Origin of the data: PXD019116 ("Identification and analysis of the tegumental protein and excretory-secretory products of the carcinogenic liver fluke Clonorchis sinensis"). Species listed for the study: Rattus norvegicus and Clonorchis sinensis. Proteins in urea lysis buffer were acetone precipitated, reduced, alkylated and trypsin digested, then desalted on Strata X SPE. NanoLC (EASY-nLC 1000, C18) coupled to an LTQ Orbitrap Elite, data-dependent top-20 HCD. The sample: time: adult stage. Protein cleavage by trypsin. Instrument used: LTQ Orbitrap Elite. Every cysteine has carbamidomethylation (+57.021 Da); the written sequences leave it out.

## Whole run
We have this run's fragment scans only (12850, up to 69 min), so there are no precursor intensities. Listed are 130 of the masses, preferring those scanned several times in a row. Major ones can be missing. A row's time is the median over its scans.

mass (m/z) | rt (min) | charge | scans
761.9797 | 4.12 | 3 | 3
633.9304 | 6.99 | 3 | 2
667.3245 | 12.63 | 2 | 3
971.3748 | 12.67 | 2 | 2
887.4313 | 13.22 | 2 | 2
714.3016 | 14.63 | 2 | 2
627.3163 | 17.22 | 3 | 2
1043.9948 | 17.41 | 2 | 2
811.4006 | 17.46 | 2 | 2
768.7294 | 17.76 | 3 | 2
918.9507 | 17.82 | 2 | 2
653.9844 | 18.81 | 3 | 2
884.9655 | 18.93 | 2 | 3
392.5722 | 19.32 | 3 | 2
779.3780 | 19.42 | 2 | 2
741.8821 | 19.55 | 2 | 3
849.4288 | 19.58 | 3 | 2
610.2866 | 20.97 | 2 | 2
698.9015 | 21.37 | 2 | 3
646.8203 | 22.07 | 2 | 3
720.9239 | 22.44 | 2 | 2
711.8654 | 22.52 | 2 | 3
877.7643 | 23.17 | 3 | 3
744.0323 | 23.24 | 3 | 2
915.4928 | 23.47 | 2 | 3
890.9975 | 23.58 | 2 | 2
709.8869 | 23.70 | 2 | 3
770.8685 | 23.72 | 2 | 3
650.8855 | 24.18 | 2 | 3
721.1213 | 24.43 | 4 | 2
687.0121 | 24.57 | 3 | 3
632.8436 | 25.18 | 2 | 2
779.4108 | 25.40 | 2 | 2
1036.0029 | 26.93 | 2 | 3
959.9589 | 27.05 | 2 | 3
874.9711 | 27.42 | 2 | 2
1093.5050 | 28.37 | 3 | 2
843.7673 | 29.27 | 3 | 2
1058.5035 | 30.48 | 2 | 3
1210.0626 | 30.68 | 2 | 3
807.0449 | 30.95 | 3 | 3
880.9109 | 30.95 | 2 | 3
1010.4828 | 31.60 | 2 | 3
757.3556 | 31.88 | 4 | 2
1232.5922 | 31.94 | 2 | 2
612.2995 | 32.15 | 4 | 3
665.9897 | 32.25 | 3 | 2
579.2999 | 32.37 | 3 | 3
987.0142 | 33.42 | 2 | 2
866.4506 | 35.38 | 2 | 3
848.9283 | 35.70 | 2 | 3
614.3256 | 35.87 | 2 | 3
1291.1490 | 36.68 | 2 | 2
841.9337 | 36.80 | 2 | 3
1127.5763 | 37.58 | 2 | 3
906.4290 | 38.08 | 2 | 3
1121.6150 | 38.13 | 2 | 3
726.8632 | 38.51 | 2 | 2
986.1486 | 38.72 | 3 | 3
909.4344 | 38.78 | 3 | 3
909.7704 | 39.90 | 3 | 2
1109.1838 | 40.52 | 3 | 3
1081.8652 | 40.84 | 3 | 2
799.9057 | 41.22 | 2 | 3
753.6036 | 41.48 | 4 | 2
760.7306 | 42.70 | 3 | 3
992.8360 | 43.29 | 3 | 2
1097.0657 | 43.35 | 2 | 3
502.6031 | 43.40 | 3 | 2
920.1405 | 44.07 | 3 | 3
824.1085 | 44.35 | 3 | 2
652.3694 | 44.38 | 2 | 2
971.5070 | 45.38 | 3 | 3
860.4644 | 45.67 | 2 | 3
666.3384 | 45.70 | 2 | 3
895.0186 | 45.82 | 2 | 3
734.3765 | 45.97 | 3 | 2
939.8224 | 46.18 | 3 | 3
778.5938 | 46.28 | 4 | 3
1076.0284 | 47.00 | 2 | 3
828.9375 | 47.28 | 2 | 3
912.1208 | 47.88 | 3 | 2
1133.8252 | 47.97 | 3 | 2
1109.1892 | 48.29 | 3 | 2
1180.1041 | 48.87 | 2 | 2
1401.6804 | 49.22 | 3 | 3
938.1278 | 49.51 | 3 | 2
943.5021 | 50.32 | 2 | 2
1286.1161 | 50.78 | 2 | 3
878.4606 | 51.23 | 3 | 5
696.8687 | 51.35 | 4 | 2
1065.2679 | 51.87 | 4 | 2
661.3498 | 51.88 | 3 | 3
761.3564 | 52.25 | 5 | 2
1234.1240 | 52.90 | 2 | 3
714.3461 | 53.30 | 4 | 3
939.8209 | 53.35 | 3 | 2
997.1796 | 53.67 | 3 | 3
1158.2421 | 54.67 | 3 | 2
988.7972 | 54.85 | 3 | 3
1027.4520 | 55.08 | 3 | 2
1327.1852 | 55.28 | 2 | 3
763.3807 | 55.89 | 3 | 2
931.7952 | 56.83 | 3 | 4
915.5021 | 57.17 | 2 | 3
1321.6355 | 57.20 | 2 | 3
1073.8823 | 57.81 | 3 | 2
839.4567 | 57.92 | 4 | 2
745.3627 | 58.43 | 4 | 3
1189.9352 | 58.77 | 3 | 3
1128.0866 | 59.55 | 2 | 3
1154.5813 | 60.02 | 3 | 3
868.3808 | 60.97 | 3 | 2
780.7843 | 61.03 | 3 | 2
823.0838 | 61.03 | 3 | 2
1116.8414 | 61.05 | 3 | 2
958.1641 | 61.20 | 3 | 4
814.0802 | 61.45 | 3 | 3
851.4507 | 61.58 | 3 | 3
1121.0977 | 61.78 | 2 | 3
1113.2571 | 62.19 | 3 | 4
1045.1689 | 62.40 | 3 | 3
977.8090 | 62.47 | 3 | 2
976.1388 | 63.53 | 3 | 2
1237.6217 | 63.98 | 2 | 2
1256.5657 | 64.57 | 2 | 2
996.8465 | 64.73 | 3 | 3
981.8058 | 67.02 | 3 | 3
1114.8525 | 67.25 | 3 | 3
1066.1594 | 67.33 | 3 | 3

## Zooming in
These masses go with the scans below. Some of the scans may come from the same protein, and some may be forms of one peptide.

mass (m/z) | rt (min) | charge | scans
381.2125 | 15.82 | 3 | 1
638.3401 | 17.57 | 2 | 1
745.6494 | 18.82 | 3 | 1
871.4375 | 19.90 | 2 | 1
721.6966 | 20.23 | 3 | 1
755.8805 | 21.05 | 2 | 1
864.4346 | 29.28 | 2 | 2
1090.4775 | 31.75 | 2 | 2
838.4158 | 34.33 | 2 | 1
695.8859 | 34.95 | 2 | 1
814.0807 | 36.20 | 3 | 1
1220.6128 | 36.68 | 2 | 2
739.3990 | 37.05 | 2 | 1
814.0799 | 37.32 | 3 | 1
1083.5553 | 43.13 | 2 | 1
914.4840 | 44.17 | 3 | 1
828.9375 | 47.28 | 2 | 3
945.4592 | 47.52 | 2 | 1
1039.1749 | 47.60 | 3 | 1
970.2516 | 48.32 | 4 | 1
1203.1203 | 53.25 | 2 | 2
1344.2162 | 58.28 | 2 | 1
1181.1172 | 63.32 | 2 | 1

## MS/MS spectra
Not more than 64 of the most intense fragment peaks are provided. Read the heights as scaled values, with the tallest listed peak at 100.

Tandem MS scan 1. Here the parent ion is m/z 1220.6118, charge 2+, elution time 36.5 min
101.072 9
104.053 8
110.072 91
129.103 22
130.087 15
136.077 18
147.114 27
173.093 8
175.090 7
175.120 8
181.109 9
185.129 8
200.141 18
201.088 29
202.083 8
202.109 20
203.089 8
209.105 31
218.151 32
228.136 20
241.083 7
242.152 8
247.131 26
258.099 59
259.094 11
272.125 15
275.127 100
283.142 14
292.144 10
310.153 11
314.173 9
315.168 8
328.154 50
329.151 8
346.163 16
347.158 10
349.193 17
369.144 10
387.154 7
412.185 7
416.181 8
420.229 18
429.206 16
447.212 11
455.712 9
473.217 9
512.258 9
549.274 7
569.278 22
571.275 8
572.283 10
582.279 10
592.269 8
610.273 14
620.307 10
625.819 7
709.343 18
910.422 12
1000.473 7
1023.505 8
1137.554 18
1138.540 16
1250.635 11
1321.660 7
Annotation: 147.114 is y1 +K, 218.151 is y2 +A, 349.193 is y3 +M, 420.229 is y4 +A, 549.274 is y5 +E, 620.307 is y6 +A, 275.127 is b2 +HH, 346.163 is b3 +A, 447.212 is b4 +T, 610.273 is b5 +Y, 709.343 is b6 +V, 910.422 is b8 +SN, 1023.505 is b9 +L, 1137.554 is b10 +N, 1250.635 is b11 +I, 625.819 is b11++, 1321.660 is b12 +A, 129.103 is y1-H2O, 130.087 is y1-NH3, 200.141 is y2-H2O, 328.154 is b3-H2O, 429.206 is b4-H2O, 592.269 is b5-H2O, 1138.540 is b21-H2O++, 247.131 is a2, 582.279 is a5, 173.093 is int. AT, 181.109 is int. HA-CO, 185.129 is int. IA, 201.088 is int. AE, 202.083 is int. SN, 209.105 is int. HA, 228.136 is int. NL, 241.083 is int. EE-H2O, 242.152 is int. QL, 259.094 is int. EE, 272.125 is int. AEA, 292.144 is int. HAT-H2O, 310.153 is int. HAT, 314.173 is int. IAE, 315.168 is int. SNL, 369.144 is int. EEQ-H2O, 387.154 is int. EEQ, 473.217 is int. HATY, 101.072 is imm. Q, 104.053 is imm. M, 110.072 is imm. H, 136.077 is imm. Y
Matches: {"HHATYVSNLNIAEEQLAEAMAK": "near certain, 99%"}
Source protein: Superoxide dismutase (CSKR_108764, Q6Q2Z4)

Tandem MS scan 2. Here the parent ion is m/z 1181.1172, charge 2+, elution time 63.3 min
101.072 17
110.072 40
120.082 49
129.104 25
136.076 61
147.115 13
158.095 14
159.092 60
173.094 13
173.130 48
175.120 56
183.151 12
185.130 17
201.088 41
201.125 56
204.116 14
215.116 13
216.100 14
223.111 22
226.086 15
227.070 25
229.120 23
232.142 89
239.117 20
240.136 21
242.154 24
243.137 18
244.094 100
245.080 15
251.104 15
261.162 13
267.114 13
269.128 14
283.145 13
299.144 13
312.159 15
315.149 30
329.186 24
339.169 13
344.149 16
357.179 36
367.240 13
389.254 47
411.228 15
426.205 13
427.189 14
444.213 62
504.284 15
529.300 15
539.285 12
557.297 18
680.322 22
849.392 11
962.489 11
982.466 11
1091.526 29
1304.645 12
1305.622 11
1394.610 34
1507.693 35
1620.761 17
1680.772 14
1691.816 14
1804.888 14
Annotation: 389.254 is y3 +RLT, 504.284 is y4 +D, 849.392 is y7 +SEE, 962.489 is y8 +L, 1091.526 is y9 +E, 1394.610 is y12 +GMD, 1507.693 is y13 +L, 1620.761 is y14 +I, 1691.816 is y15 +A, 1804.888 is y16 +I, 201.125 is b2 +SL, 329.186 is b3 +Q, 444.213 is b4 +D, 557.297 is b5 +I, 312.159 is b3-NH3, 426.205 is b4-H2O, 427.189 is b4-NH3, 539.285 is b5-H2O, 173.130 is a2, 529.300 is a5, 357.179 is int. LQD, 101.072 is imm. Q
Matches: {"SLQDIIAILGMDELSEEDRLT": "near certain, 99%"}
Source protein: ATP synthase subunit beta (CSKR_107118, A0A8T1MTZ3)

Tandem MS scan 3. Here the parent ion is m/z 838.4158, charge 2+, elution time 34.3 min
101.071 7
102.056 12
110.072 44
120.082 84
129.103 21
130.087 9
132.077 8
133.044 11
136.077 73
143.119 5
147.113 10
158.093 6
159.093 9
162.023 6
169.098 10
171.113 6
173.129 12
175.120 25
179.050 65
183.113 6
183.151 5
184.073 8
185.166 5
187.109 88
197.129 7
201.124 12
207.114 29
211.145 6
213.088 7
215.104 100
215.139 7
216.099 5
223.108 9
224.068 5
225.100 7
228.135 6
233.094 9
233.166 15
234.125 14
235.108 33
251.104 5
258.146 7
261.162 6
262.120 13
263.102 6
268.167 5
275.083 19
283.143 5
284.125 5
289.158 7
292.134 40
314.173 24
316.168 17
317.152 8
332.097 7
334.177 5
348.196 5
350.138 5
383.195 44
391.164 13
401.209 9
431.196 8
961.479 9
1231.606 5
Annotation: 175.120 is y1 +R, 1231.606 is y10, 275.083 is b2 +NC, 332.097 is b3 +G, 158.093 is y1-NH3, 101.071 is imm. Q, 110.072 is imm. H, 120.082 is imm. F, 133.044 is imm. C(cam)
Matches: {"NCGIFDVSHMLQVR": "very likely, 90%"}
Source protein: Aminomethyltransferase (CSKR_100300, A0A8T1MI00)

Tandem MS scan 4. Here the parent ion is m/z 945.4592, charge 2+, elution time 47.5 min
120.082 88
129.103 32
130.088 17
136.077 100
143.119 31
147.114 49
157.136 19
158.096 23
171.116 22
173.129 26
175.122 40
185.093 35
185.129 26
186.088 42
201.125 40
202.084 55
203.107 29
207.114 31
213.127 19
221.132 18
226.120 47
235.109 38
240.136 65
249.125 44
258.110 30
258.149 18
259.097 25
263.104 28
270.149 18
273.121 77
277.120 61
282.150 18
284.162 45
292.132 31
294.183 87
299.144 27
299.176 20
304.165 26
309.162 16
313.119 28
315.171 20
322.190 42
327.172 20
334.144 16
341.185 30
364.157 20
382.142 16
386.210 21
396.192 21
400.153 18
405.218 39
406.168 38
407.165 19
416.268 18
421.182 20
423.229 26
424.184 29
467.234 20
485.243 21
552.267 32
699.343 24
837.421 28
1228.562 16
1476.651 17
Annotation: 147.114 is y1 +K, 294.183 is y2 +F, 423.229 is y3 +E, 552.267 is y4 +E, 699.343 is y5 +F, 258.149 is b3 +GSL, 129.103 is y1-H2O, 130.088 is y1-NH3, 405.218 is y3-H2O, 240.136 is b3-H2O, 327.172 is b4-H2O, 258.110 is int. AAD, 273.121 is int. SNA, 292.132 is int. FGS, 299.176 is int. NAI, 315.171 is int. LSN, 334.144 is int. ADF, 386.210 is int. LSNA, 120.082 is imm. F
Matches: {"GSLSNAIAADFGSFEEFK": "very likely, 90%"}
Source protein: Superoxide dismutase (CSKR_108764, Q6Q2Z4)

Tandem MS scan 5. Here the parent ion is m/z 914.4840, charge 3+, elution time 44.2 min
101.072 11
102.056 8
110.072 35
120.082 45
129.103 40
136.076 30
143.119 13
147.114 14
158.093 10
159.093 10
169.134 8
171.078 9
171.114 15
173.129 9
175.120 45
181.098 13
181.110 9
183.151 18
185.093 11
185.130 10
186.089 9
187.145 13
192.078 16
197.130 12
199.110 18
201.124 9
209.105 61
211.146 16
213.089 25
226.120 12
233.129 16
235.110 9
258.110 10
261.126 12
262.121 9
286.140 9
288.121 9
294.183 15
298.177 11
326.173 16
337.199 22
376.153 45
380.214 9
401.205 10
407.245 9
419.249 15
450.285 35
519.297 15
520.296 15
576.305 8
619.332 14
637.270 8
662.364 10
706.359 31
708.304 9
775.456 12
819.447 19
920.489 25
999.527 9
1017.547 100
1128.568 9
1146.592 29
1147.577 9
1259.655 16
Annotation: 175.120 is y1 +R, 419.249 is y3 +IM, 619.332 is y5 +AE, 706.359 is y6 +S, 819.447 is y7 +I, 920.489 is y8 +T, 1017.547 is y9 +P, 1146.592 is y10 +E, 1259.655 is y11 +L, 209.105 is b2 +AH, 337.199 is b3 +K, 450.285 is b4 +L, 662.364 is b6 +PD, 775.456 is b7 +L, 158.093 is y1-NH3, 999.527 is y9-H2O, 1128.568 is y10-H2O, 181.110 is a2, 171.114 is int. PT-CO, 173.129 is int. IS-CO, 181.098 is int. PT-H2O, 183.151 is int. LP-CO, 185.093 is int. PD-CO, 185.130 is int. AL, 186.089 is int. NA, 199.110 is int. PT, 201.124 is int. IS, 211.146 is int. LP, 213.089 is int. PD, 233.129 is int. PY-CO, 261.126 is int. PY, 262.121 is int. FN, 288.121 is int. SAE, 326.173 is int. LPD, 376.153 is int. PYD, 401.205 is int. ISAE, 637.270 is int. PYDFN, 708.304 is int. PYDFNA, 102.056 is imm. E, 110.072 is imm. H, 120.082 is imm. F, 136.076 is imm. Y
Matches: {"AHKLPDLPYDFNALEPTISAEIMR": "near certain, 99%"}
Source protein: Superoxide dismutase (CSKR_108764, Q6Q2Z4)

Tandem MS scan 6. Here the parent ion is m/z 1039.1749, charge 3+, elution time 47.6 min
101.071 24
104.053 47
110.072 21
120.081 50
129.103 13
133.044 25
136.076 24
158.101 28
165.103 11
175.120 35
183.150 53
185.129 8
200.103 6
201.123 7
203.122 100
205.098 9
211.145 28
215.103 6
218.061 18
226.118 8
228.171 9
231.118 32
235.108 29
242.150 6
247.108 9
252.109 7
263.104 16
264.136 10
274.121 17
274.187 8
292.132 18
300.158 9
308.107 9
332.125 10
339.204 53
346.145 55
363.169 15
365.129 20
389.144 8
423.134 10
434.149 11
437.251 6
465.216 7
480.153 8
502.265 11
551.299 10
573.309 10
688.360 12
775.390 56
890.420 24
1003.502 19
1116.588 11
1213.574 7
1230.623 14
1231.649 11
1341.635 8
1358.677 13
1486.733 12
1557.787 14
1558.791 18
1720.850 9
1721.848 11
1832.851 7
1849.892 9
Annotation: 175.120 is y1 +R, 274.187 is y2 +V, 437.251 is y3 +Y, 551.299 is y4 +N, 688.360 is y5 +H, 775.390 is y6 +S, 890.420 is y7 +D, 1003.502 is y8 +I, 1116.588 is y9 +I, 1230.623 is y10 +N, 1358.677 is y11 +Q, 1486.733 is y12 +Q, 1557.787 is y13 +A, 1720.850 is y14 +Y, 231.118 is b2 +MV, 346.145 is b3 +D, 203.122 is a2, 183.150 is int. LP-CO, 200.103 is int. AQ, 201.123 is int. SL, 205.098 is int. GF, 211.145 is int. LP, 215.103 is int. VD, 218.061 is int. CG, 235.108 is int. FS, 242.150 is int. IQ, 252.109 is int. HN, 263.104 is int. DF, 264.136 is int. QY-CO, 292.132 is int. QY, 308.107 is int. FC, 339.204 is int. PIQ, 363.169 is int. QYA, 365.129 is int. FCG, 423.134 is int. DFC, 502.265 is int. PIQY, 573.309 is int. PIQYA, 101.071 is imm. Q, 104.053 is imm. M, 110.072 is imm. H, 120.081 is imm. F, 133.044 is imm. C(cam), 136.076 is imm. Y, 1558.791 is y13 M+1, 1721.848 is y14 M+1
Matches: {"MVDFCGFSLPIQYAQQNIIDSHNYVR": "near certain, 99%"}
Source protein: Aminomethyltransferase (CSKR_100300, A0A8T1MI00)

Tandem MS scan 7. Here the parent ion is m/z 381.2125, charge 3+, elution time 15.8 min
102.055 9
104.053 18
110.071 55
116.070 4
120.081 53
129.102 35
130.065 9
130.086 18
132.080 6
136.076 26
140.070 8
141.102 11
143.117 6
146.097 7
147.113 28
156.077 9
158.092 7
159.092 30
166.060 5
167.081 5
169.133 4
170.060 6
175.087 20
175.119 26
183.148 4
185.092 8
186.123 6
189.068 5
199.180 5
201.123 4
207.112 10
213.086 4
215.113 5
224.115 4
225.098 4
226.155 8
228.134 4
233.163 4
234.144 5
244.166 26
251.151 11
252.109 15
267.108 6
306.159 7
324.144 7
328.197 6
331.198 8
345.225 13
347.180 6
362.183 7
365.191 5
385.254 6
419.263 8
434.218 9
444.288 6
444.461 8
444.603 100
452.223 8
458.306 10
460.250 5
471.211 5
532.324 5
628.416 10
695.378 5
Annotation: 147.113 is y1 +K, 244.166 is y2 +P, 331.198 is y3 +S, 444.288 is y4 +L, 695.378 is y6 +HN, 129.102 is y1-H2O, 130.086 is y1-NH3, 226.155 is y2-H2O, 233.163 is a2, 365.191 is int. HNL, 452.223 is int. HNLS, 471.211 is int. FWH, 110.071 is imm. H, 120.081 is imm. F, 159.092 is imm. W
Matches: {"IFWHNLSPK": "very likely, 90%"}
Source protein: Superoxide dismutase (CSKR_108764, Q6Q2Z4)

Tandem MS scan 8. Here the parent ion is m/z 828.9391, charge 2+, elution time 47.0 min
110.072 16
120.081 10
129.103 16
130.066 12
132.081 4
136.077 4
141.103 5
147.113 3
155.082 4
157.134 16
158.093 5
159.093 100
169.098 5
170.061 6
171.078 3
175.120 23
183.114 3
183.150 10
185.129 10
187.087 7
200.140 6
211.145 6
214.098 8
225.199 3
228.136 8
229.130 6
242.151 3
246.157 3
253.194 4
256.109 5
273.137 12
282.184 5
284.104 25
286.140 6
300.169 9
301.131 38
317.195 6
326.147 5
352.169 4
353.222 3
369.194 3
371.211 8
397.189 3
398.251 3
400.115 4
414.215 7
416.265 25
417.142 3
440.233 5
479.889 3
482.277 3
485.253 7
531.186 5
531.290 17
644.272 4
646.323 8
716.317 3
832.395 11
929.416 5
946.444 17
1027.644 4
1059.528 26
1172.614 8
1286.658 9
Annotation: 175.120 is y1 +R, 246.157 is y2 +A, 317.195 is y3 +A, 416.265 is y4 +V, 531.290 is y5 +D, 646.323 is y6 +D, 832.395 is y7 +W, 946.444 is y8 +N, 1059.528 is y9 +I, 1172.614 is y10 +I, 1286.658 is y11 +N, 185.129 is b2 +AI, 371.211 is b3 +W, 485.253 is b4 +N, 158.093 is y1-NH3, 229.130 is y2-NH3, 300.169 is y3-NH3, 398.251 is y4-H2O, 929.416 is y8-NH3, 157.134 is a2, 200.140 is int. NI-CO, 228.136 is int. NI, 242.151 is int. VAA, 273.137 is int. WN-CO, 286.140 is int. DVA, 301.131 is int. WN, 414.215 is int. IWN, 417.142 is int. WDD, 531.186 is int. NWDD, 159.093 is imm. W
Matches: {"AIWNIINWDDVAAR": "near certain, 99%"}
Source protein: Superoxide dismutase (CSKR_108764, Q6Q2Z4)

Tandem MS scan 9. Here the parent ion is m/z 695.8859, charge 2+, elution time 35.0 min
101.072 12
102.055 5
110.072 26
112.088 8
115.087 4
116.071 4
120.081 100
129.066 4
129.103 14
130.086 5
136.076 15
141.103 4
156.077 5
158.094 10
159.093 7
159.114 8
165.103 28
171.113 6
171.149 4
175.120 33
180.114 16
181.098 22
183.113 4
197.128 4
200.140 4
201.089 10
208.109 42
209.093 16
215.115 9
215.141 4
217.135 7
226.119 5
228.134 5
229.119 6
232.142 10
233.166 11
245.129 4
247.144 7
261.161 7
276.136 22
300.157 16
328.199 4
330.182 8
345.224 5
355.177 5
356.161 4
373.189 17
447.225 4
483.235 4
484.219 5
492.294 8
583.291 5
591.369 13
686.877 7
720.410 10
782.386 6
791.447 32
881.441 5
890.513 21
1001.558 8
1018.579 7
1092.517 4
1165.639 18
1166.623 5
Annotation: 175.120 is y1 +R, 232.142 is y2 +G, 345.224 is y3 +I, 492.294 is y4 +F, 591.369 is y5 +V, 720.410 is y6 +E, 791.447 is y7 +A, 890.513 is y8 +V, 1018.579 is y9 +Q, 1165.639 is y10 +F, 226.119 is b2 +QP, 373.189 is b3 +F, 158.094 is y1-NH3, 215.115 is y2-NH3, 328.199 is y3-NH3, 1001.558 is y9-NH3, 208.109 is b2-H2O, 209.093 is b2-NH3, 355.177 is b3-H2O, 356.161 is b3-NH3, 483.235 is b4-H2O, 484.219 is b4-NH3, 583.291 is b5-NH3, 782.386 is b7-H2O, 881.441 is b8-H2O, 101.072 is a1, 686.877 is p-H2O++, 171.113 is int. VA, 200.140 is int. QV-CO, 201.089 is int. AE, 217.135 is int. PF-CO, 228.134 is int. QV, 229.119 is int. EV, 233.166 is int. FI-CO, 245.129 is int. PF, 247.144 is int. VF, 261.161 is int. FI, 276.136 is int. FQ, 300.157 is int. VAE, 447.225 is int. AEVF, 102.055 is imm. E, 112.088 is imm. R-NH3, 120.081 is imm. F
Matches: {"QPFQVAEVFIGR": "near certain, 99%"}
Source protein: ATP synthase subunit beta (CSKR_107118, A0A8T1MTZ3)

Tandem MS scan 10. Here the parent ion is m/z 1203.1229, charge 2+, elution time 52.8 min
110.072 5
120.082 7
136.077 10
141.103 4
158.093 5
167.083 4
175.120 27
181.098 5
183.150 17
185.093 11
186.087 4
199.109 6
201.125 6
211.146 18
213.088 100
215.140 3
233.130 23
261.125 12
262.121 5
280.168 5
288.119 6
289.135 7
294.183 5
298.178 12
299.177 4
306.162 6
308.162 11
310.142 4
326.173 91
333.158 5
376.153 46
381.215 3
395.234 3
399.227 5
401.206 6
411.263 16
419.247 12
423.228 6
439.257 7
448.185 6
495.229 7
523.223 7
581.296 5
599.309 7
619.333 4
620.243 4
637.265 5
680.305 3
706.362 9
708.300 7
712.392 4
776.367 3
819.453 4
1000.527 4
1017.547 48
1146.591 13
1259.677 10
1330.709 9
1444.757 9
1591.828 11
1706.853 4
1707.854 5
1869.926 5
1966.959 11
Relative to scan 5, this peptide measures about 336.20 Da lighter. The peaks in common include that scan's y1, y3, y5, y6, y7, y9, y10 and y11. Shifted by that mass: that scan's b6 to 326.173 (b3 here), b7 to 439.257 (b4 here).
Annotation: 175.120 is y1 +R, 306.162 is y2 +M, 419.247 is y3 +I, 619.333 is y5 +AE, 706.362 is y6 +S, 819.453 is y7 +I, 1017.547 is y9 +PT, 1146.591 is y10 +E, 1259.677 is y11 +L, 1330.709 is y12 +A, 1444.757 is y13 +N, 1591.828 is y14 +F, 1706.853 is y15 +D, 1869.926 is y16 +Y, 1966.959 is y17 +P, 211.146 is b2 +LP, 326.173 is b3 +D, 439.257 is b4 +L, 158.093 is y1-NH3, 289.135 is y2-NH3, 1000.527 is y9-NH3, 308.162 is b3-H2O, 183.150 is a2, 298.178 is a3, 411.263 is a4, 181.098 is int. PT-H2O, 185.093 is int. PD-CO, 186.087 is int. NA, 199.109 is int. PT, 201.125 is int. IS, 213.088 is int. PD, 215.140 is int. TI, 233.130 is int. PY-CO, 261.125 is int. PY, 262.121 is int. FN, 288.119 is int. SAE, 333.158 is int. FNA, 376.153 is int. PYD, 399.227 is int. PTIS, 401.206 is int. ISAE, 423.228 is int. PDLP, 448.185 is int. DFNA, 523.223 is int. PYDF, 599.309 is int. PTISAE, 637.265 is int. PYDFN, 708.300 is int. PYDFNA, 120.082 is imm. F, 136.077 is imm. Y, 1707.854 is y15 M+1
Matches: {"LPDLPYDFNALEPTISAEIMR": "near certain, 99%"}
Source protein: Superoxide dismutase (CSKR_108764, Q6Q2Z4)

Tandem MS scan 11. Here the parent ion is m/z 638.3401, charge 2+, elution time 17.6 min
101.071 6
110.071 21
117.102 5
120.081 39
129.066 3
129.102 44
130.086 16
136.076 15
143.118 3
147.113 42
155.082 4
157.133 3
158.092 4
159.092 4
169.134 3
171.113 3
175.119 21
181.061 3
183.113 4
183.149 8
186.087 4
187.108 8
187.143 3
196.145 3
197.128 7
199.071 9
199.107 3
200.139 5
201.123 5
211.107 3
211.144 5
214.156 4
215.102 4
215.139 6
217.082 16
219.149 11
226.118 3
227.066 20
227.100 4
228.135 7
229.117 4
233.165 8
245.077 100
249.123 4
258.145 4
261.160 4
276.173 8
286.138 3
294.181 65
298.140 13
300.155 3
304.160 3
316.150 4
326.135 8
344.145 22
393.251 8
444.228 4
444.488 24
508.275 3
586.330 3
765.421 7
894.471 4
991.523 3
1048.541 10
Annotation: 175.119 is y1 +R, 765.421 is y6, 894.471 is y7 +E, 991.523 is y8 +P, 1048.541 is y9 +G, 228.135 is b2 +VQ, 158.092 is y1-NH3, 211.107 is b2-NH3, 200.139 is a2, 101.071 is imm. Q, 136.076 is imm. Y
Matches: {"VQGPESYNILR": "likely, 70%", "another sequence or form": "long shot, 30%"}
Source protein: Aminomethyltransferase (CSKR_100300, A0A8T1MI00), if the peptide is right

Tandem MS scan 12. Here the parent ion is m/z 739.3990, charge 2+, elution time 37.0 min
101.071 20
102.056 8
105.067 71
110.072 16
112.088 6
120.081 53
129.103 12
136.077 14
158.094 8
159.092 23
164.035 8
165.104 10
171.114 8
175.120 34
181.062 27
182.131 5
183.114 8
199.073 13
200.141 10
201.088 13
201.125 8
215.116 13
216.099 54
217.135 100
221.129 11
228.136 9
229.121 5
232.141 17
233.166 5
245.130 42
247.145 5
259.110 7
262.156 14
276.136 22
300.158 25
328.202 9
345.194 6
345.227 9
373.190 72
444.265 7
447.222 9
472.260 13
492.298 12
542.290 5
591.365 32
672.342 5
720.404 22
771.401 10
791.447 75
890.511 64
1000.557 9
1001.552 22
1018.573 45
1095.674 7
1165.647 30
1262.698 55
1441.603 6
Against scan 9, the neutral mass is about 87.03 Da heavier. Shared peaks include that scan's y3, y4, y5, y6, y7, y8, y9 and y10.
Annotation: 175.120 is y1 +R, 232.141 is y2 +G, 345.227 is y3 +I, 492.298 is y4 +F, 591.365 is y5 +V, 720.404 is y6 +E, 791.447 is y7 +A, 890.511 is y8 +V, 1018.573 is y9 +Q, 1165.647 is y10 +F, 1262.698 is y11 +P, 216.099 is b2 +SQ, 158.094 is y1-NH3, 215.116 is y2-NH3, 328.202 is y3-NH3, 1000.557 is y9-H2O, 1001.552 is y9-NH3, 199.073 is b2-NH3, 171.114 is int. VA, 200.141 is int. QV-CO, 201.088 is int. AE, 201.125 is int. EV-CO, 217.135 is int. PF-CO, 228.136 is int. QV, 229.121 is int. EV, 245.130 is int. PF, 247.145 is int. VF, 276.136 is int. FQ, 300.158 is int. VAE, 373.190 is int. QPF, 472.260 is int. PFQV, 672.342 is int. PFQVAE, 101.071 is imm. Q, 102.056 is imm. E, 112.088 is imm. R-NH3, 120.081 is imm. F
Matches: {"SQPFQVAEVFIGR": "near certain, 99%"}
Source protein: ATP synthase subunit beta (CSKR_107118, A0A8T1MTZ3)

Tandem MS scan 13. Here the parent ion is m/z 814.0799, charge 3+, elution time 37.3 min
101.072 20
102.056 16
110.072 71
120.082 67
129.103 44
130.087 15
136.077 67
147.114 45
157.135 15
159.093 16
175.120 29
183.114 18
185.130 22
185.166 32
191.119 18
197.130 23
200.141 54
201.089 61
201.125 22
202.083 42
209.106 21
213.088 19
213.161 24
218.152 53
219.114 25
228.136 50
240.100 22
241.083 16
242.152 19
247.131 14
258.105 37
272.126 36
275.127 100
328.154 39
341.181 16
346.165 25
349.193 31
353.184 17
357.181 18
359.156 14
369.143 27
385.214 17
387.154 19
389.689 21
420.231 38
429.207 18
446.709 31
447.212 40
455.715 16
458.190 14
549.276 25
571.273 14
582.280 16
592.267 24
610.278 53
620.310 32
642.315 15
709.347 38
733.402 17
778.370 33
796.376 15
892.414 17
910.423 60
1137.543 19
Same neutral mass as scan 1, at another charge. The peaks in common include scan 1's b8, b10, y1, y2, y3, y4, y5 and y6.
Annotation: 147.114 is y1 +K, 218.152 is y2 +A, 349.193 is y3 +M, 420.231 is y4 +A, 549.276 is y5 +E, 620.310 is y6 +A, 733.402 is y7 +L, 275.127 is b2 +HH, 346.165 is b3 +A, 447.212 is b4 +T, 610.278 is b5 +Y, 709.347 is b6 +V, 796.376 is b7 +S, 910.423 is b8 +N, 455.715 is b8++, 1137.543 is b10 +LN, 129.103 is y1-H2O, 130.087 is y1-NH3, 200.141 is y2-H2O, 201.125 is y2-NH3, 328.154 is b3-H2O, 429.207 is b4-H2O, 592.267 is b5-H2O, 778.370 is b7-H2O, 389.689 is b7-H2O++, 892.414 is b8-H2O, 446.709 is b8-H2O++, 247.131 is a2, 582.280 is a5, 157.135 is int. IA-CO, 185.130 is int. IA, 201.089 is int. AE, 202.083 is int. SN, 209.106 is int. HA, 228.136 is int. NL, 242.152 is int. QL, 272.126 is int. AEA, 369.143 is int. EEQ-H2O, 385.214 is int. LAEA, 387.154 is int. EEQ, 458.190 is int. AEEQ, 101.072 is imm. Q, 102.056 is imm. E, 110.072 is imm. H, 136.077 is imm. Y
Matches: {"HHATYVSNLNIAEEQLAEAMAK": "near certain, 99%"}
Source protein: Superoxide dismutase (CSKR_108764, Q6Q2Z4)

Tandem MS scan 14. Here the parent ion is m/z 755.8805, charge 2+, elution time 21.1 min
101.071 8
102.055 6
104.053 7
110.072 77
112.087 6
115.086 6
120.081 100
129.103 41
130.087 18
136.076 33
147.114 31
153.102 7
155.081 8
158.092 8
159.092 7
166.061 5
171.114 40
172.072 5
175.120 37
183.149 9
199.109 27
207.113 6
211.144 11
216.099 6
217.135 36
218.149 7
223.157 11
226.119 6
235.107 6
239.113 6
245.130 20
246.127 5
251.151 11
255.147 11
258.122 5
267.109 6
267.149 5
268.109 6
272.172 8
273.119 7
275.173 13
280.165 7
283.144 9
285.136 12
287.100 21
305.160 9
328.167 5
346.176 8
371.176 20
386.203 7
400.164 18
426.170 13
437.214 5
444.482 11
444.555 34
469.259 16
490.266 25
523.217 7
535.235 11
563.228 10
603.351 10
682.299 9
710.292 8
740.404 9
Annotation: 147.114 is y1 +K, 218.149 is y2 +A, 275.173 is y3 +G, 490.266 is y5 +SQ, 603.351 is y6 +I, 740.404 is y7 +H, 199.109 is b2 +TP, 346.176 is b3 +F, 129.103 is y1-H2O, 130.087 is y1-NH3, 386.203 is y4-NH3, 328.167 is b3-H2O, 171.114 is a2, 216.099 is int. SQ, 217.135 is int. PF-CO, 223.157 is int. HI-CO, 245.130 is int. PF, 251.151 is int. HI, 273.119 is int. SQG, 285.136 is int. FH, 400.164 is int. DFH, 426.170 is int. FYD, 563.228 is int. YDFH, 101.071 is imm. Q, 110.072 is imm. H, 120.081 is imm. F, 136.076 is imm. Y
Matches: {"TPFYDFHISQGAK": "near certain, 99%"}
Source protein: Aminomethyltransferase (CSKR_100300, A0A8T1MI00)

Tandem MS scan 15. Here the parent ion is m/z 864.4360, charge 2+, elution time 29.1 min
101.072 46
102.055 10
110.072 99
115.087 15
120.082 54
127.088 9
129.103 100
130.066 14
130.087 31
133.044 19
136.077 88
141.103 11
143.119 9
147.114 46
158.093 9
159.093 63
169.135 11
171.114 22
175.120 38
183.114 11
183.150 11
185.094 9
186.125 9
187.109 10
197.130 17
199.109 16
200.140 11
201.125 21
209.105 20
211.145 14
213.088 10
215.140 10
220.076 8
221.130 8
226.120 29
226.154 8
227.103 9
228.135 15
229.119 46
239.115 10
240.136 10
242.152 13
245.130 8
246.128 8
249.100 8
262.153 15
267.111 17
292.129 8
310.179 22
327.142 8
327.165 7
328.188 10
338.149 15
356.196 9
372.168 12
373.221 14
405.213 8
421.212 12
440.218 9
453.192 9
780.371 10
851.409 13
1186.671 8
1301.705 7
Annotation: 147.114 is y1 +K, 310.179 is y2 +Y, 229.119 is b2 +ID, 328.188 is b3 +V, 780.371 is b6 +WEH, 851.409 is b7 +A, 129.103 is y1-H2O, 130.087 is y1-NH3, 421.212 is y3-NH3, 201.125 is a2, 338.149 is int. EHA, 372.168 is int. HAY, 405.213 is int. YLQ, 440.218 is int. YYL, 453.192 is int. WEH, 101.072 is imm. Q, 102.055 is imm. E, 110.072 is imm. H, 136.077 is imm. Y, 159.093 is imm. W
Matches: {"IDVWEHAYYLQYK": "near certain, 99%"}
Source protein: Superoxide dismutase (CSKR_108764, Q6Q2Z4)

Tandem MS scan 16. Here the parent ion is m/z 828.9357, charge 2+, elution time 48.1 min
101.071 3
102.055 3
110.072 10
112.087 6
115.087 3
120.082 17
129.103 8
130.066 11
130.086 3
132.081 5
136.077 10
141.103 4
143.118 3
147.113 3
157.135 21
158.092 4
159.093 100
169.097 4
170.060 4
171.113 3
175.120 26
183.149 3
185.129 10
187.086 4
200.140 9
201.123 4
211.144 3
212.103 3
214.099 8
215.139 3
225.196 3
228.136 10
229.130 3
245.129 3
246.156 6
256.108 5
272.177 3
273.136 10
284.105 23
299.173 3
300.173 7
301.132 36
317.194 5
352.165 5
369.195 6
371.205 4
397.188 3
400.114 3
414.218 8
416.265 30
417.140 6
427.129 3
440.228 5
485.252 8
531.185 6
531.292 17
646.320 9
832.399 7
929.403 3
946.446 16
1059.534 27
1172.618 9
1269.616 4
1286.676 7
Same precursor as scan 8. The peaks in common include scan 8's y4, y5, y6, y7, y8, y9, y10 and y11.
Annotation: 175.120 is y1 +R, 246.156 is y2 +A, 317.194 is y3 +A, 416.265 is y4 +V, 531.292 is y5 +D, 646.320 is y6 +D, 832.399 is y7 +W, 946.446 is y8 +N, 1059.534 is y9 +I, 1172.618 is y10 +I, 1286.676 is y11 +N, 185.129 is b2 +AI, 371.205 is b3 +W, 485.252 is b4 +N, 158.092 is y1-NH3, 229.130 is y2-NH3, 300.173 is y3-NH3, 929.403 is y8-NH3, 1269.616 is y11-NH3, 157.135 is a2, 143.118 is int. VA-CO, 171.113 is int. VA, 200.140 is int. NI-CO, 228.136 is int. NI, 273.136 is int. WN-CO, 301.132 is int. WN, 414.218 is int. IWN, 417.140 is int. WDD, 531.185 is int. NWDD, 112.087 is imm. R-NH3, 159.093 is imm. W
Matches: {"AIWNIINWDDVAAR": "near certain, 99%"}
Source protein: Superoxide dismutase (CSKR_108764, Q6Q2Z4)

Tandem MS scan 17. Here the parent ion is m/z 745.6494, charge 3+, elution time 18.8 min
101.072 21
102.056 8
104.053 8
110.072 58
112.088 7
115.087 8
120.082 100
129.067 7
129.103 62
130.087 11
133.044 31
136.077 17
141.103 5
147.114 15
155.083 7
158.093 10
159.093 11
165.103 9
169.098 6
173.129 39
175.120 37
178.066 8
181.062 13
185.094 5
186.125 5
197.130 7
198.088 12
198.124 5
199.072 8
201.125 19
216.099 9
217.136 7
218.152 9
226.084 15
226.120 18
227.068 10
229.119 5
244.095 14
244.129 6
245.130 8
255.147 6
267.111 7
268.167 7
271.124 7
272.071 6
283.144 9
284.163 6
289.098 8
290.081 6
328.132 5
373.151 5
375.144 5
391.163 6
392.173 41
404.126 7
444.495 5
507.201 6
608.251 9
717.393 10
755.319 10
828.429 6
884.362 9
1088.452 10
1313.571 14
Annotation: 175.120 is y1 +R, 392.173 is y3 +GC, 507.201 is y4 +D, 608.251 is y5 +T, 755.319 is y6 +F, 884.362 is y7 +E, 1088.452 is y9 +GF, 1313.571 is y11 +PQ, 244.095 is b2 +QD, 391.163 is b3 +F, 158.093 is y1-NH3, 375.144 is y3-NH3, 226.084 is b2-H2O, 227.068 is b2-NH3, 373.151 is b3-H2O, 101.072 is a1, 216.099 is a2, 283.144 is int. PQG, 404.126 is int. CQD, 102.056 is imm. E, 112.088 is imm. R-NH3, 120.082 is imm. F, 133.044 is imm. C(cam)
Matches: {"QDFCQDKPQGFEFTDGCR": "near certain, 99%"}
Source protein: Uncharacterized protein (CSKR_104853, A0A8T1M0C6)

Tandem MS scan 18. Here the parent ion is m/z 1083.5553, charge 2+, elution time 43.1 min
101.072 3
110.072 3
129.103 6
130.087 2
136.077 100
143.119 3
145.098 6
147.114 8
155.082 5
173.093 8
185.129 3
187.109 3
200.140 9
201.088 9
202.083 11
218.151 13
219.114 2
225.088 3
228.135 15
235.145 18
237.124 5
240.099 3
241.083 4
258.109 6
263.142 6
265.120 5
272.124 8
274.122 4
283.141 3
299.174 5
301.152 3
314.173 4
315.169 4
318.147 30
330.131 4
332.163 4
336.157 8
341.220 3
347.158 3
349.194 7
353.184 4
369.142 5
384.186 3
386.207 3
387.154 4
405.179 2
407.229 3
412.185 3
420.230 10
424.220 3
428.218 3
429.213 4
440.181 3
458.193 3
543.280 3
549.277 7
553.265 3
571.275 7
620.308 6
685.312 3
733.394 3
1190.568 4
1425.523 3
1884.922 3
Against scan 1, this peptide measures about 274.11 Da lighter. The peaks in common include that scan's y1, y2, y3, y4, y5 and y6. Shifted by that mass: scan 1's b4 to 173.093 (b2 here), b5 to 336.157 (b3 here).
Annotation: 147.114 is y1 +K, 218.151 is y2 +A, 349.194 is y3 +M, 420.230 is y4 +A, 549.277 is y5 +E, 620.308 is y6 +A, 733.394 is y7 +L, 1190.568 is y11, 173.093 is b2 +AT, 336.157 is b3 +Y, 129.103 is y1-H2O, 130.087 is y1-NH3, 200.140 is y2-H2O, 332.163 is y3-NH3, 155.082 is b2-H2O, 318.147 is b3-H2O, 145.098 is a2, 185.129 is int. IA, 187.109 is int. VS, 201.088 is int. AE, 202.083 is int. SN, 228.135 is int. NL, 235.145 is int. YV-CO, 237.124 is int. TY-CO, 240.099 is int. EQ-H2O, 258.109 is int. EQ, 263.142 is int. YV, 265.120 is int. TY, 272.124 is int. AEA, 274.122 is int. AMA, 283.141 is int. VSN-H2O, 299.174 is int. NIA, 301.152 is int. VSN, 314.173 is int. IAE, 315.169 is int. SNL, 330.131 is int. AEE, 341.220 is int. LNI, 369.142 is int. EEQ-H2O, 387.154 is int. EEQ, 428.218 is int. NIAE, 429.213 is int. SNLN, 458.193 is int. AEEQ, 101.072 is imm. Q, 136.077 is imm. Y
Matches: {"ATYVSNLNIAEEQLAEAMAK": "near certain, 99%"}
Source protein: Superoxide dismutase (CSKR_108764, Q6Q2Z4)

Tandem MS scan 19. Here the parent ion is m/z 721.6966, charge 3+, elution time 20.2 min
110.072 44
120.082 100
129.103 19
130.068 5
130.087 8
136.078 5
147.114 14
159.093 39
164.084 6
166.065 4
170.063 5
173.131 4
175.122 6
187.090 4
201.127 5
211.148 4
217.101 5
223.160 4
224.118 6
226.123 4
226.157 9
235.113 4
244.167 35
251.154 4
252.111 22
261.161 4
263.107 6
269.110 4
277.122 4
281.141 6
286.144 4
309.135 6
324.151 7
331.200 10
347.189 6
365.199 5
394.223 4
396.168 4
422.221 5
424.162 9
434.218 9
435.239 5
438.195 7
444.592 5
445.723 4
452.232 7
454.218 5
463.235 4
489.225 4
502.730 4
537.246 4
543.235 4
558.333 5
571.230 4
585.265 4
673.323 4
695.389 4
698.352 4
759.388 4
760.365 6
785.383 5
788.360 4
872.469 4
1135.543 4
Relative to scan 7, this peptide measures about 1021.45 Da heavier. The peaks in common include scan 7's y1, y2, y3 and y6.
Annotation: 147.114 is y1 +K, 244.167 is y2 +P, 331.200 is y3 +S, 558.333 is y5 +NL, 695.389 is y6 +H, 263.107 is b2 +FN(+0.98), 571.230 is b6, 1135.543 is b11, 129.103 is y1-H2O, 130.087 is y1-NH3, 226.157 is y2-H2O, 235.113 is a2, 543.235 is a6, 173.131 is int. SI-CO, 201.127 is int. SI, 224.118 is int. NH-CO, 251.154 is int. HI, 252.111 is int. NH, 261.161 is int. IF, 309.135 is int. GGGH, 324.151 is int. WH, 422.221 is int. GHIN, 438.195 is int. WHN, 452.232 is int. INHS, 585.265 is int. FWHN, 110.072 is imm. H, 120.082 is imm. F, 159.093 is imm. W
Matches: {"FN(+0.98)GGGHINHSIFWHNLSPK": "very likely, 90%"}
Source protein: Superoxide dismutase (CSKR_108764, Q6Q2Z4)

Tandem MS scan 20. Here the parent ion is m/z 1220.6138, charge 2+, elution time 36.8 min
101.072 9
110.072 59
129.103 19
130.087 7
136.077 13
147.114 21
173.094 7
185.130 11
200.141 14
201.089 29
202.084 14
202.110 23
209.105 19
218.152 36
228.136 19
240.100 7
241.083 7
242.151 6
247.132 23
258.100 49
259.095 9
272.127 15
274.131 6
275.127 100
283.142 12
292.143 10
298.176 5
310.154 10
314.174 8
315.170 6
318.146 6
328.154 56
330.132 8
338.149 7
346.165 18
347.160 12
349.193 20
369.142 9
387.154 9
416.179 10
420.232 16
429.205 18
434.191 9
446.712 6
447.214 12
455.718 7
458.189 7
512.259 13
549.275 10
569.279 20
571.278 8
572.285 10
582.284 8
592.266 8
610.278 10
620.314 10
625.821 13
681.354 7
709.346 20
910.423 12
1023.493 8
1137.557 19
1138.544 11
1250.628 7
The same precursor as scan 1 and at about the same time. Shared peaks include scan 1's b11, b11++, y1, y2, y3, y4, y5 and y6.
Annotation: 147.114 is y1 +K, 218.152 is y2 +A, 349.193 is y3 +M, 420.232 is y4 +A, 549.275 is y5 +E, 620.314 is y6 +A, 275.127 is b2 +HH, 346.165 is b3 +A, 447.214 is b4 +T, 610.278 is b5 +Y, 709.346 is b6 +V, 910.423 is b8 +SN, 1137.557 is b10 +LN, 1250.628 is b11 +I, 625.821 is b11++, 129.103 is y1-H2O, 130.087 is y1-NH3, 200.141 is y2-H2O, 328.154 is b3-H2O, 429.205 is b4-H2O, 592.266 is b5-H2O, 1138.544 is b21-H2O++, 247.132 is a2, 582.284 is a5, 681.354 is a6, 173.094 is int. AT, 185.130 is int. IA, 201.089 is int. AE, 202.084 is int. SN, 209.105 is int. HA, 228.136 is int. NL, 241.083 is int. EE-H2O, 242.151 is int. QL, 259.095 is int. EE, 272.127 is int. AEA, 292.143 is int. HAT-H2O, 310.154 is int. HAT, 314.174 is int. IAE, 315.170 is int. SNL, 330.132 is int. AEE, 369.142 is int. EEQ-H2O, 387.154 is int. EEQ, 458.189 is int. AEEQ, 101.072 is imm. Q, 110.072 is imm. H, 136.077 is imm. Y
Matches: {"HHATYVSNLNIAEEQLAEAMAK": "near certain, 99%"}
Source protein: Superoxide dismutase (CSKR_108764, Q6Q2Z4)

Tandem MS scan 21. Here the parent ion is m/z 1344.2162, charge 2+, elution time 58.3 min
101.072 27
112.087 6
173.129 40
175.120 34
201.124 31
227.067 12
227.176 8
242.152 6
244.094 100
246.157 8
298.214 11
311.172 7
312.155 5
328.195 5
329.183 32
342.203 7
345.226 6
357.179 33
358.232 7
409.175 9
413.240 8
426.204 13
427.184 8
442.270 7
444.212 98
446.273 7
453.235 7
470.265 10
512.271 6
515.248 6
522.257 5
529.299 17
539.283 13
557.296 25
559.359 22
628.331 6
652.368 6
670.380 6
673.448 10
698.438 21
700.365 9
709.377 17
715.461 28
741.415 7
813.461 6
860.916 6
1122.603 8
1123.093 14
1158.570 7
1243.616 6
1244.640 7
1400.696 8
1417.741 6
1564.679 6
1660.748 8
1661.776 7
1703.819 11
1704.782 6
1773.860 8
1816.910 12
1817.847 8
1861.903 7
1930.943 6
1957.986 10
Against scan 2, this peptide measures about 326.20 Da heavier. The peaks in common include scan 2's b2, b3, b4 and b5. Moved by the same mass: that scan's y3 to 715.461 (y6 here), y9 to 1417.741 (y12 here).
Annotation: 175.120 is y1 +R, 246.157 is y2 +A, 345.226 is y3 +V, 446.273 is y4 +T, 559.359 is y5 +L, 715.461 is y6 +R, 1417.741 is y12, 709.377 is y12++, 860.916 is y15++ +GMD, 1122.603 is y20++, 201.124 is b2 +SL, 329.183 is b3 +Q, 444.212 is b4 +D, 557.296 is b5 +I, 670.380 is b6 +I, 741.415 is b7 +A, 698.438 is y6-NH3, 813.461 is y7-NH3, 1158.570 is y10-NH3, 1400.696 is y12-NH3, 700.365 is y12-H2O++, 311.172 is b3-H2O, 312.155 is b3-NH3, 426.204 is b4-H2O, 427.184 is b4-NH3, 539.283 is b5-H2O, 652.368 is b6-H2O, 173.129 is a2, 529.299 is a5, 227.176 is int. II, 242.152 is int. LQ, 244.094 is int. QD, 298.214 is int. IIA, 342.203 is int. DII, 357.179 is int. LQD, 413.240 is int. DIIA, 470.265 is int. LQDI, 101.072 is imm. Q, 112.087 is imm. R-NH3
Matches: {"SLQDIIAILGMDELSEEDRLTVAR": "near certain, 99%"}
Source protein: ATP synthase subunit beta (CSKR_107118, A0A8T1MTZ3)

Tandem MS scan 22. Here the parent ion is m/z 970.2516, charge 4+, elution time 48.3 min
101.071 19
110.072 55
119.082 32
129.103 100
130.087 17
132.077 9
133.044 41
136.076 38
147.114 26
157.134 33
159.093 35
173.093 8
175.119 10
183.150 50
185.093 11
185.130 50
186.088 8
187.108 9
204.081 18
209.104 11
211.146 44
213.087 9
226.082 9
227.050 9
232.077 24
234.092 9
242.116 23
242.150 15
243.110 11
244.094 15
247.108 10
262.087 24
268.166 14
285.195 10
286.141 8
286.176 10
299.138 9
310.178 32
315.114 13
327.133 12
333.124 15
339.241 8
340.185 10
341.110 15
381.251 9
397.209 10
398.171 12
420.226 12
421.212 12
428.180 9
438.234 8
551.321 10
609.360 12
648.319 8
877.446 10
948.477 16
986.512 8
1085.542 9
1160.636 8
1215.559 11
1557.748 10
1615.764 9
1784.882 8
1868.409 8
Annotation: 147.114 is y1 +K, 310.178 is y2 +Y, 438.234 is y3 +Q, 551.321 is y4 +L, 877.446 is y6 +YY, 948.477 is y7 +A, 1085.542 is y8 +H, 1784.882 is y14, 185.130 is b2 +LA, 286.176 is b3 +T, 129.103 is y1-H2O, 130.087 is y1-NH3, 420.226 is y3-H2O, 421.212 is y3-NH3, 268.166 is b3-H2O, 157.134 is a2, 286.141 is int. GID, 315.114 is int. ATC-H2O, 333.124 is int. ATC, 339.241 is int. LKP, 340.185 is int. PLE, 381.251 is int. PLLG, 397.209 is int. PLEG, 398.171 is int. AYY, 609.360 is int. PLLGID, 101.071 is imm. Q, 110.072 is imm. H, 133.044 is imm. C(cam), 136.076 is imm. Y, 159.093 is imm. W
Matches: {"LATCANQDPLEGTTGLKPLLGIDVWEHAYYLQYK": "very likely, 90%"}
Source protein: Superoxide dismutase (CSKR_108764, Q6Q2Z4)

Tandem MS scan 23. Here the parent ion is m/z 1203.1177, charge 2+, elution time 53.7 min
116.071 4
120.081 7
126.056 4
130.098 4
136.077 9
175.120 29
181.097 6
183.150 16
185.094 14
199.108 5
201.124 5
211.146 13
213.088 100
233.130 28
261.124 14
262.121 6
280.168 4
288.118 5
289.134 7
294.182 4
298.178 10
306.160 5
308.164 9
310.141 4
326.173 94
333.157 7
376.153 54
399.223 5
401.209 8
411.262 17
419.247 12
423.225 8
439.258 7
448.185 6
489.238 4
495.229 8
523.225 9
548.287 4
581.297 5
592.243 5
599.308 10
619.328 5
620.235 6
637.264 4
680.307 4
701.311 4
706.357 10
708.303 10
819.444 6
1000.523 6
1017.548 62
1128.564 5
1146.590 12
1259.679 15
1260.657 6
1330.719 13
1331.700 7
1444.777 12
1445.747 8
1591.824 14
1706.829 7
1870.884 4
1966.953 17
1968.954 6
The same precursor as scan 10. The peaks in common include that scan's y6, y7, y9, y10, y11, y12, y14 and y17.
Annotation: 175.120 is y1 +R, 306.160 is y2 +M, 419.247 is y3 +I, 548.287 is y4 +E, 619.328 is y5 +A, 706.357 is y6 +S, 819.444 is y7 +I, 1017.548 is y9 +PT, 1146.590 is y10 +E, 1259.679 is y11 +L, 1330.719 is y12 +A, 1591.824 is y14 +FN, 1966.953 is y17 +PYD, 211.146 is b2 +LP, 326.173 is b3 +D, 439.258 is b4 +L, 289.134 is y2-NH3, 1000.523 is y9-NH3, 1128.564 is y10-H2O, 308.164 is b3-H2O, 1968.954 is b18-H2O, 183.150 is a2, 298.178 is a3, 411.262 is a4, 181.097 is int. PT-H2O, 185.094 is int. PD-CO, 199.108 is int. PT, 201.124 is int. IS, 213.088 is int. PD, 233.130 is int. PY-CO, 261.124 is int. PY, 262.121 is int. FN, 288.118 is int. SAE, 333.157 is int. FNA, 376.153 is int. PYD, 399.223 is int. PTIS, 401.209 is int. ISAE, 423.225 is int. PDLP, 448.185 is int. DFNA, 489.238 is int. DLPY, 523.225 is int. PYDF, 599.308 is int. PTISAE, 637.264 is int. PYDFN, 708.303 is int. PYDFNA, 120.081 is imm. F, 136.077 is imm. Y
Matches: {"LPDLPYDFNALEPTISAEIMR": "near certain, 99%"}
Source protein: Superoxide dismutase (CSKR_108764, Q6Q2Z4)

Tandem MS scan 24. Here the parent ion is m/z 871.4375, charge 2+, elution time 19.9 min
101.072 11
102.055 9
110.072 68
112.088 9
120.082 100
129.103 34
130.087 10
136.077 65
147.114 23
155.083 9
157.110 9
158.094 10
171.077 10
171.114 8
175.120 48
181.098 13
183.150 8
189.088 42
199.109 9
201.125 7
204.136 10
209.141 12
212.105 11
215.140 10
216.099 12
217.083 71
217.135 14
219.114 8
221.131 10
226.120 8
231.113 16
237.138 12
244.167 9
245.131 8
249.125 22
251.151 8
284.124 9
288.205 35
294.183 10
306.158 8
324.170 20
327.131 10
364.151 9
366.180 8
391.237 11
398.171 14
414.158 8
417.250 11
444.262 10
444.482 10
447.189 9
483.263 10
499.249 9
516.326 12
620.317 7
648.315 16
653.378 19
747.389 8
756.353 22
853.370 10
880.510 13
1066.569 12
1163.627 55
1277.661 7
Annotation: 175.120 is y1 +R, 288.205 is y2 +I, 417.250 is y3 +E, 653.378 is y5 +HV, 880.510 is y7 +NL, 1066.569 is y9 +GE, 1163.627 is y10 +P, 1277.661 is y11 +N, 217.083 is b2 +SE, 364.151 is b3 +F, 157.110 is y1-H2O, 158.094 is y1-NH3, 447.189 is b4-H2O, 189.088 is a2, 155.083 is int. PG, 209.141 is int. HV-CO, 212.105 is int. NP, 216.099 is int. TN, 221.131 is int. FT-CO, 231.113 is int. FT-H2O, 237.138 is int. HV, 249.125 is int. FT, 251.151 is int. LH, 284.124 is int. PGE, 366.180 is int. HVE, 398.171 is int. NPGE, 648.315 is int. PGENLH, 102.055 is imm. E, 110.072 is imm. H, 112.088 is imm. R-NH3, 120.082 is imm. F
Matches: {"SEFTNPGENLHVEIR": "near certain, 99%"}
Source protein: Aminomethyltransferase (CSKR_100300, A0A8T1MI00)

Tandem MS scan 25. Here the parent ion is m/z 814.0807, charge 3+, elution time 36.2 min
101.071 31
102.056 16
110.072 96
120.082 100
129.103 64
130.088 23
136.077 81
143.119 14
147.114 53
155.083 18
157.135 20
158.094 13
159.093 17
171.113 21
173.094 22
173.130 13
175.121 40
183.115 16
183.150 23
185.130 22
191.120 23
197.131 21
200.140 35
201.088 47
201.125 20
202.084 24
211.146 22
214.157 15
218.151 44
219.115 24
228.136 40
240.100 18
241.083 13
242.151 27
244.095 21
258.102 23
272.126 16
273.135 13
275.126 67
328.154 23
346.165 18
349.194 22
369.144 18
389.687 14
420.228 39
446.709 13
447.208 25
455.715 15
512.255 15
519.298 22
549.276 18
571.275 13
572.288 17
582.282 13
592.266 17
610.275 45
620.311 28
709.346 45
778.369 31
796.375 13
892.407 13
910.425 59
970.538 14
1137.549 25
The same precursor as scan 13. Shared peaks include scan 13's b8++, b10, y1, y2, y3, y4, y5 and y6.
Annotation: 147.114 is y1 +K, 218.151 is y2 +A, 349.194 is y3 +M, 420.228 is y4 +A, 549.276 is y5 +E, 620.311 is y6 +A, 275.126 is b2 +HH, 346.165 is b3 +A, 447.208 is b4 +T, 610.275 is b5 +Y, 709.346 is b6 +V, 796.375 is b7 +S, 910.425 is b8 +N, 455.715 is b8++, 512.255 is b9++ +L, 1137.549 is b10 +N, 129.103 is y1-H2O, 130.088 is y1-NH3, 200.140 is y2-H2O, 201.125 is y2-NH3, 328.154 is b3-H2O, 592.266 is b5-H2O, 778.369 is b7-H2O, 389.687 is b7-H2O++, 892.407 is b8-H2O, 446.709 is b8-H2O++, 582.282 is a5, 155.083 is int. AT-H2O, 157.135 is int. IA-CO, 173.094 is int. AT, 185.130 is int. IA, 201.088 is int. AE, 202.084 is int. SN, 214.157 is int. QL-CO, 228.136 is int. NL, 242.151 is int. QL, 272.126 is int. AEA, 101.071 is imm. Q, 102.056 is imm. E, 110.072 is imm. H, 136.077 is imm. Y
Matches: {"HHATYVSNLNIAEEQLAEAMAK": "near certain, 99%"}
Source protein: Superoxide dismutase (CSKR_108764, Q6Q2Z4)

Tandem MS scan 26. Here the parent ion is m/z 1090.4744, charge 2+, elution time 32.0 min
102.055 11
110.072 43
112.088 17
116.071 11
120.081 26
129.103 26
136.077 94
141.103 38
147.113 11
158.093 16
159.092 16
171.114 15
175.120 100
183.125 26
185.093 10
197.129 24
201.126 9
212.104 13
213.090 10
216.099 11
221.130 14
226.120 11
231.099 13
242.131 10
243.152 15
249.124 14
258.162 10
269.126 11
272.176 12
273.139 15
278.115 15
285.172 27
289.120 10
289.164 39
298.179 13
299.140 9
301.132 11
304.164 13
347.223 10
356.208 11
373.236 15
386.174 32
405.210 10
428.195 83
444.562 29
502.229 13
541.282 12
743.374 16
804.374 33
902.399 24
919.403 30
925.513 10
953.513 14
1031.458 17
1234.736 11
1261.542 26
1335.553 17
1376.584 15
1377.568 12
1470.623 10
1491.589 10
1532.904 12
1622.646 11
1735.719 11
Annotation: nothing assigned
Matches: no reliable match

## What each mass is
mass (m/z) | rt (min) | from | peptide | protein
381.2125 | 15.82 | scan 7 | IFWHNLSPK | Superoxide dismutase (Q6Q2Z4)
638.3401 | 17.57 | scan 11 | VQGPESYNILR (uncertain) | Aminomethyltransferase (A0A8T1MI00), if the peptide is right
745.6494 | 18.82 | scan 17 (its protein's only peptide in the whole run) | QDFCQDKPQGFEFTDGCR | Uncharacterized protein (A0A8T1M0C6) (rests on one peptide)
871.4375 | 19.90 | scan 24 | SEFTNPGENLHVEIR | Aminomethyltransferase (A0A8T1MI00)
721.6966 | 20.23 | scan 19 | FN(+0.98)GGGHINHSIFWHNLSPK | Superoxide dismutase (Q6Q2Z4)
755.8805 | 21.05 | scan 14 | TPFYDFHISQGAK | Aminomethyltransferase (A0A8T1MI00)
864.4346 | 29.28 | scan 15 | IDVWEHAYYLQYK | Superoxide dismutase (Q6Q2Z4)
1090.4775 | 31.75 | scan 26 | unlabelled | -
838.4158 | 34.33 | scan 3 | NCGIFDVSHMLQVR | Aminomethyltransferase (A0A8T1MI00)
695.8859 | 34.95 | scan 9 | QPFQVAEVFIGR | ATP synthase subunit beta (A0A8T1MTZ3)
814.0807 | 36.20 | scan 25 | HHATYVSNLNIAEEQLAEAMAK | Superoxide dismutase (Q6Q2Z4)
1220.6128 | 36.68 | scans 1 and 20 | HHATYVSNLNIAEEQLAEAMAK | Superoxide dismutase (Q6Q2Z4)
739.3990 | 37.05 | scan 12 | SQPFQVAEVFIGR | ATP synthase subunit beta (A0A8T1MTZ3)
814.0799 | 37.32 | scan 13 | HHATYVSNLNIAEEQLAEAMAK | Superoxide dismutase (Q6Q2Z4)
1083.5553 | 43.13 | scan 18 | ATYVSNLNIAEEQLAEAMAK | Superoxide dismutase (Q6Q2Z4)
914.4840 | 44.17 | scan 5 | AHKLPDLPYDFNALEPTISAEIMR | Superoxide dismutase (Q6Q2Z4)
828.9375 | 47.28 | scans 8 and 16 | AIWNIINWDDVAAR | Superoxide dismutase (Q6Q2Z4)
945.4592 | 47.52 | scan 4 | GSLSNAIAADFGSFEEFK | Superoxide dismutase (Q6Q2Z4)
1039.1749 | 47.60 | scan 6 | MVDFCGFSLPIQYAQQNIIDSHNYVR | Aminomethyltransferase (A0A8T1MI00)
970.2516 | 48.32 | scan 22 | LATCANQDPLEGTTGLKPLLGIDVWEHAYYLQYK | Superoxide dismutase (Q6Q2Z4)
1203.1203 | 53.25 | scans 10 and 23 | LPDLPYDFNALEPTISAEIMR | Superoxide dismutase (Q6Q2Z4)
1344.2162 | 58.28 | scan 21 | SLQDIIAILGMDELSEEDRLTVAR | ATP synthase subunit beta (A0A8T1MTZ3)
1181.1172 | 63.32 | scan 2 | SLQDIIAILGMDELSEEDRLT | ATP synthase subunit beta (A0A8T1MTZ3)

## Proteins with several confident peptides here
- Scans 1, 4, 5, 7, 8, 10, 13, 15, 16, 18, 19, 20, 22, 23 and 25: 10 peptides of Superoxide dismutase (CSKR_108764, Q6Q2Z4). These scans cover residues 33-56, 62-83, 98-116, 123-140, 169-202 and 211-224 of its 230 residues.
- Scans 2, 9, 12 and 21: 4 peptides of ATP synthase subunit beta (CSKR_107118, A0A8T1MTZ3). These scans cover residues 427-450 and 459-471 of its 522 residues.
- Scans 3, 6, 14 and 24: 4 peptides of Aminomethyltransferase (CSKR_100300, A0A8T1MI00). These scans cover residues 29-67, 69-82 and 378-392 of its 417 residues. Scan 11 may belong here too.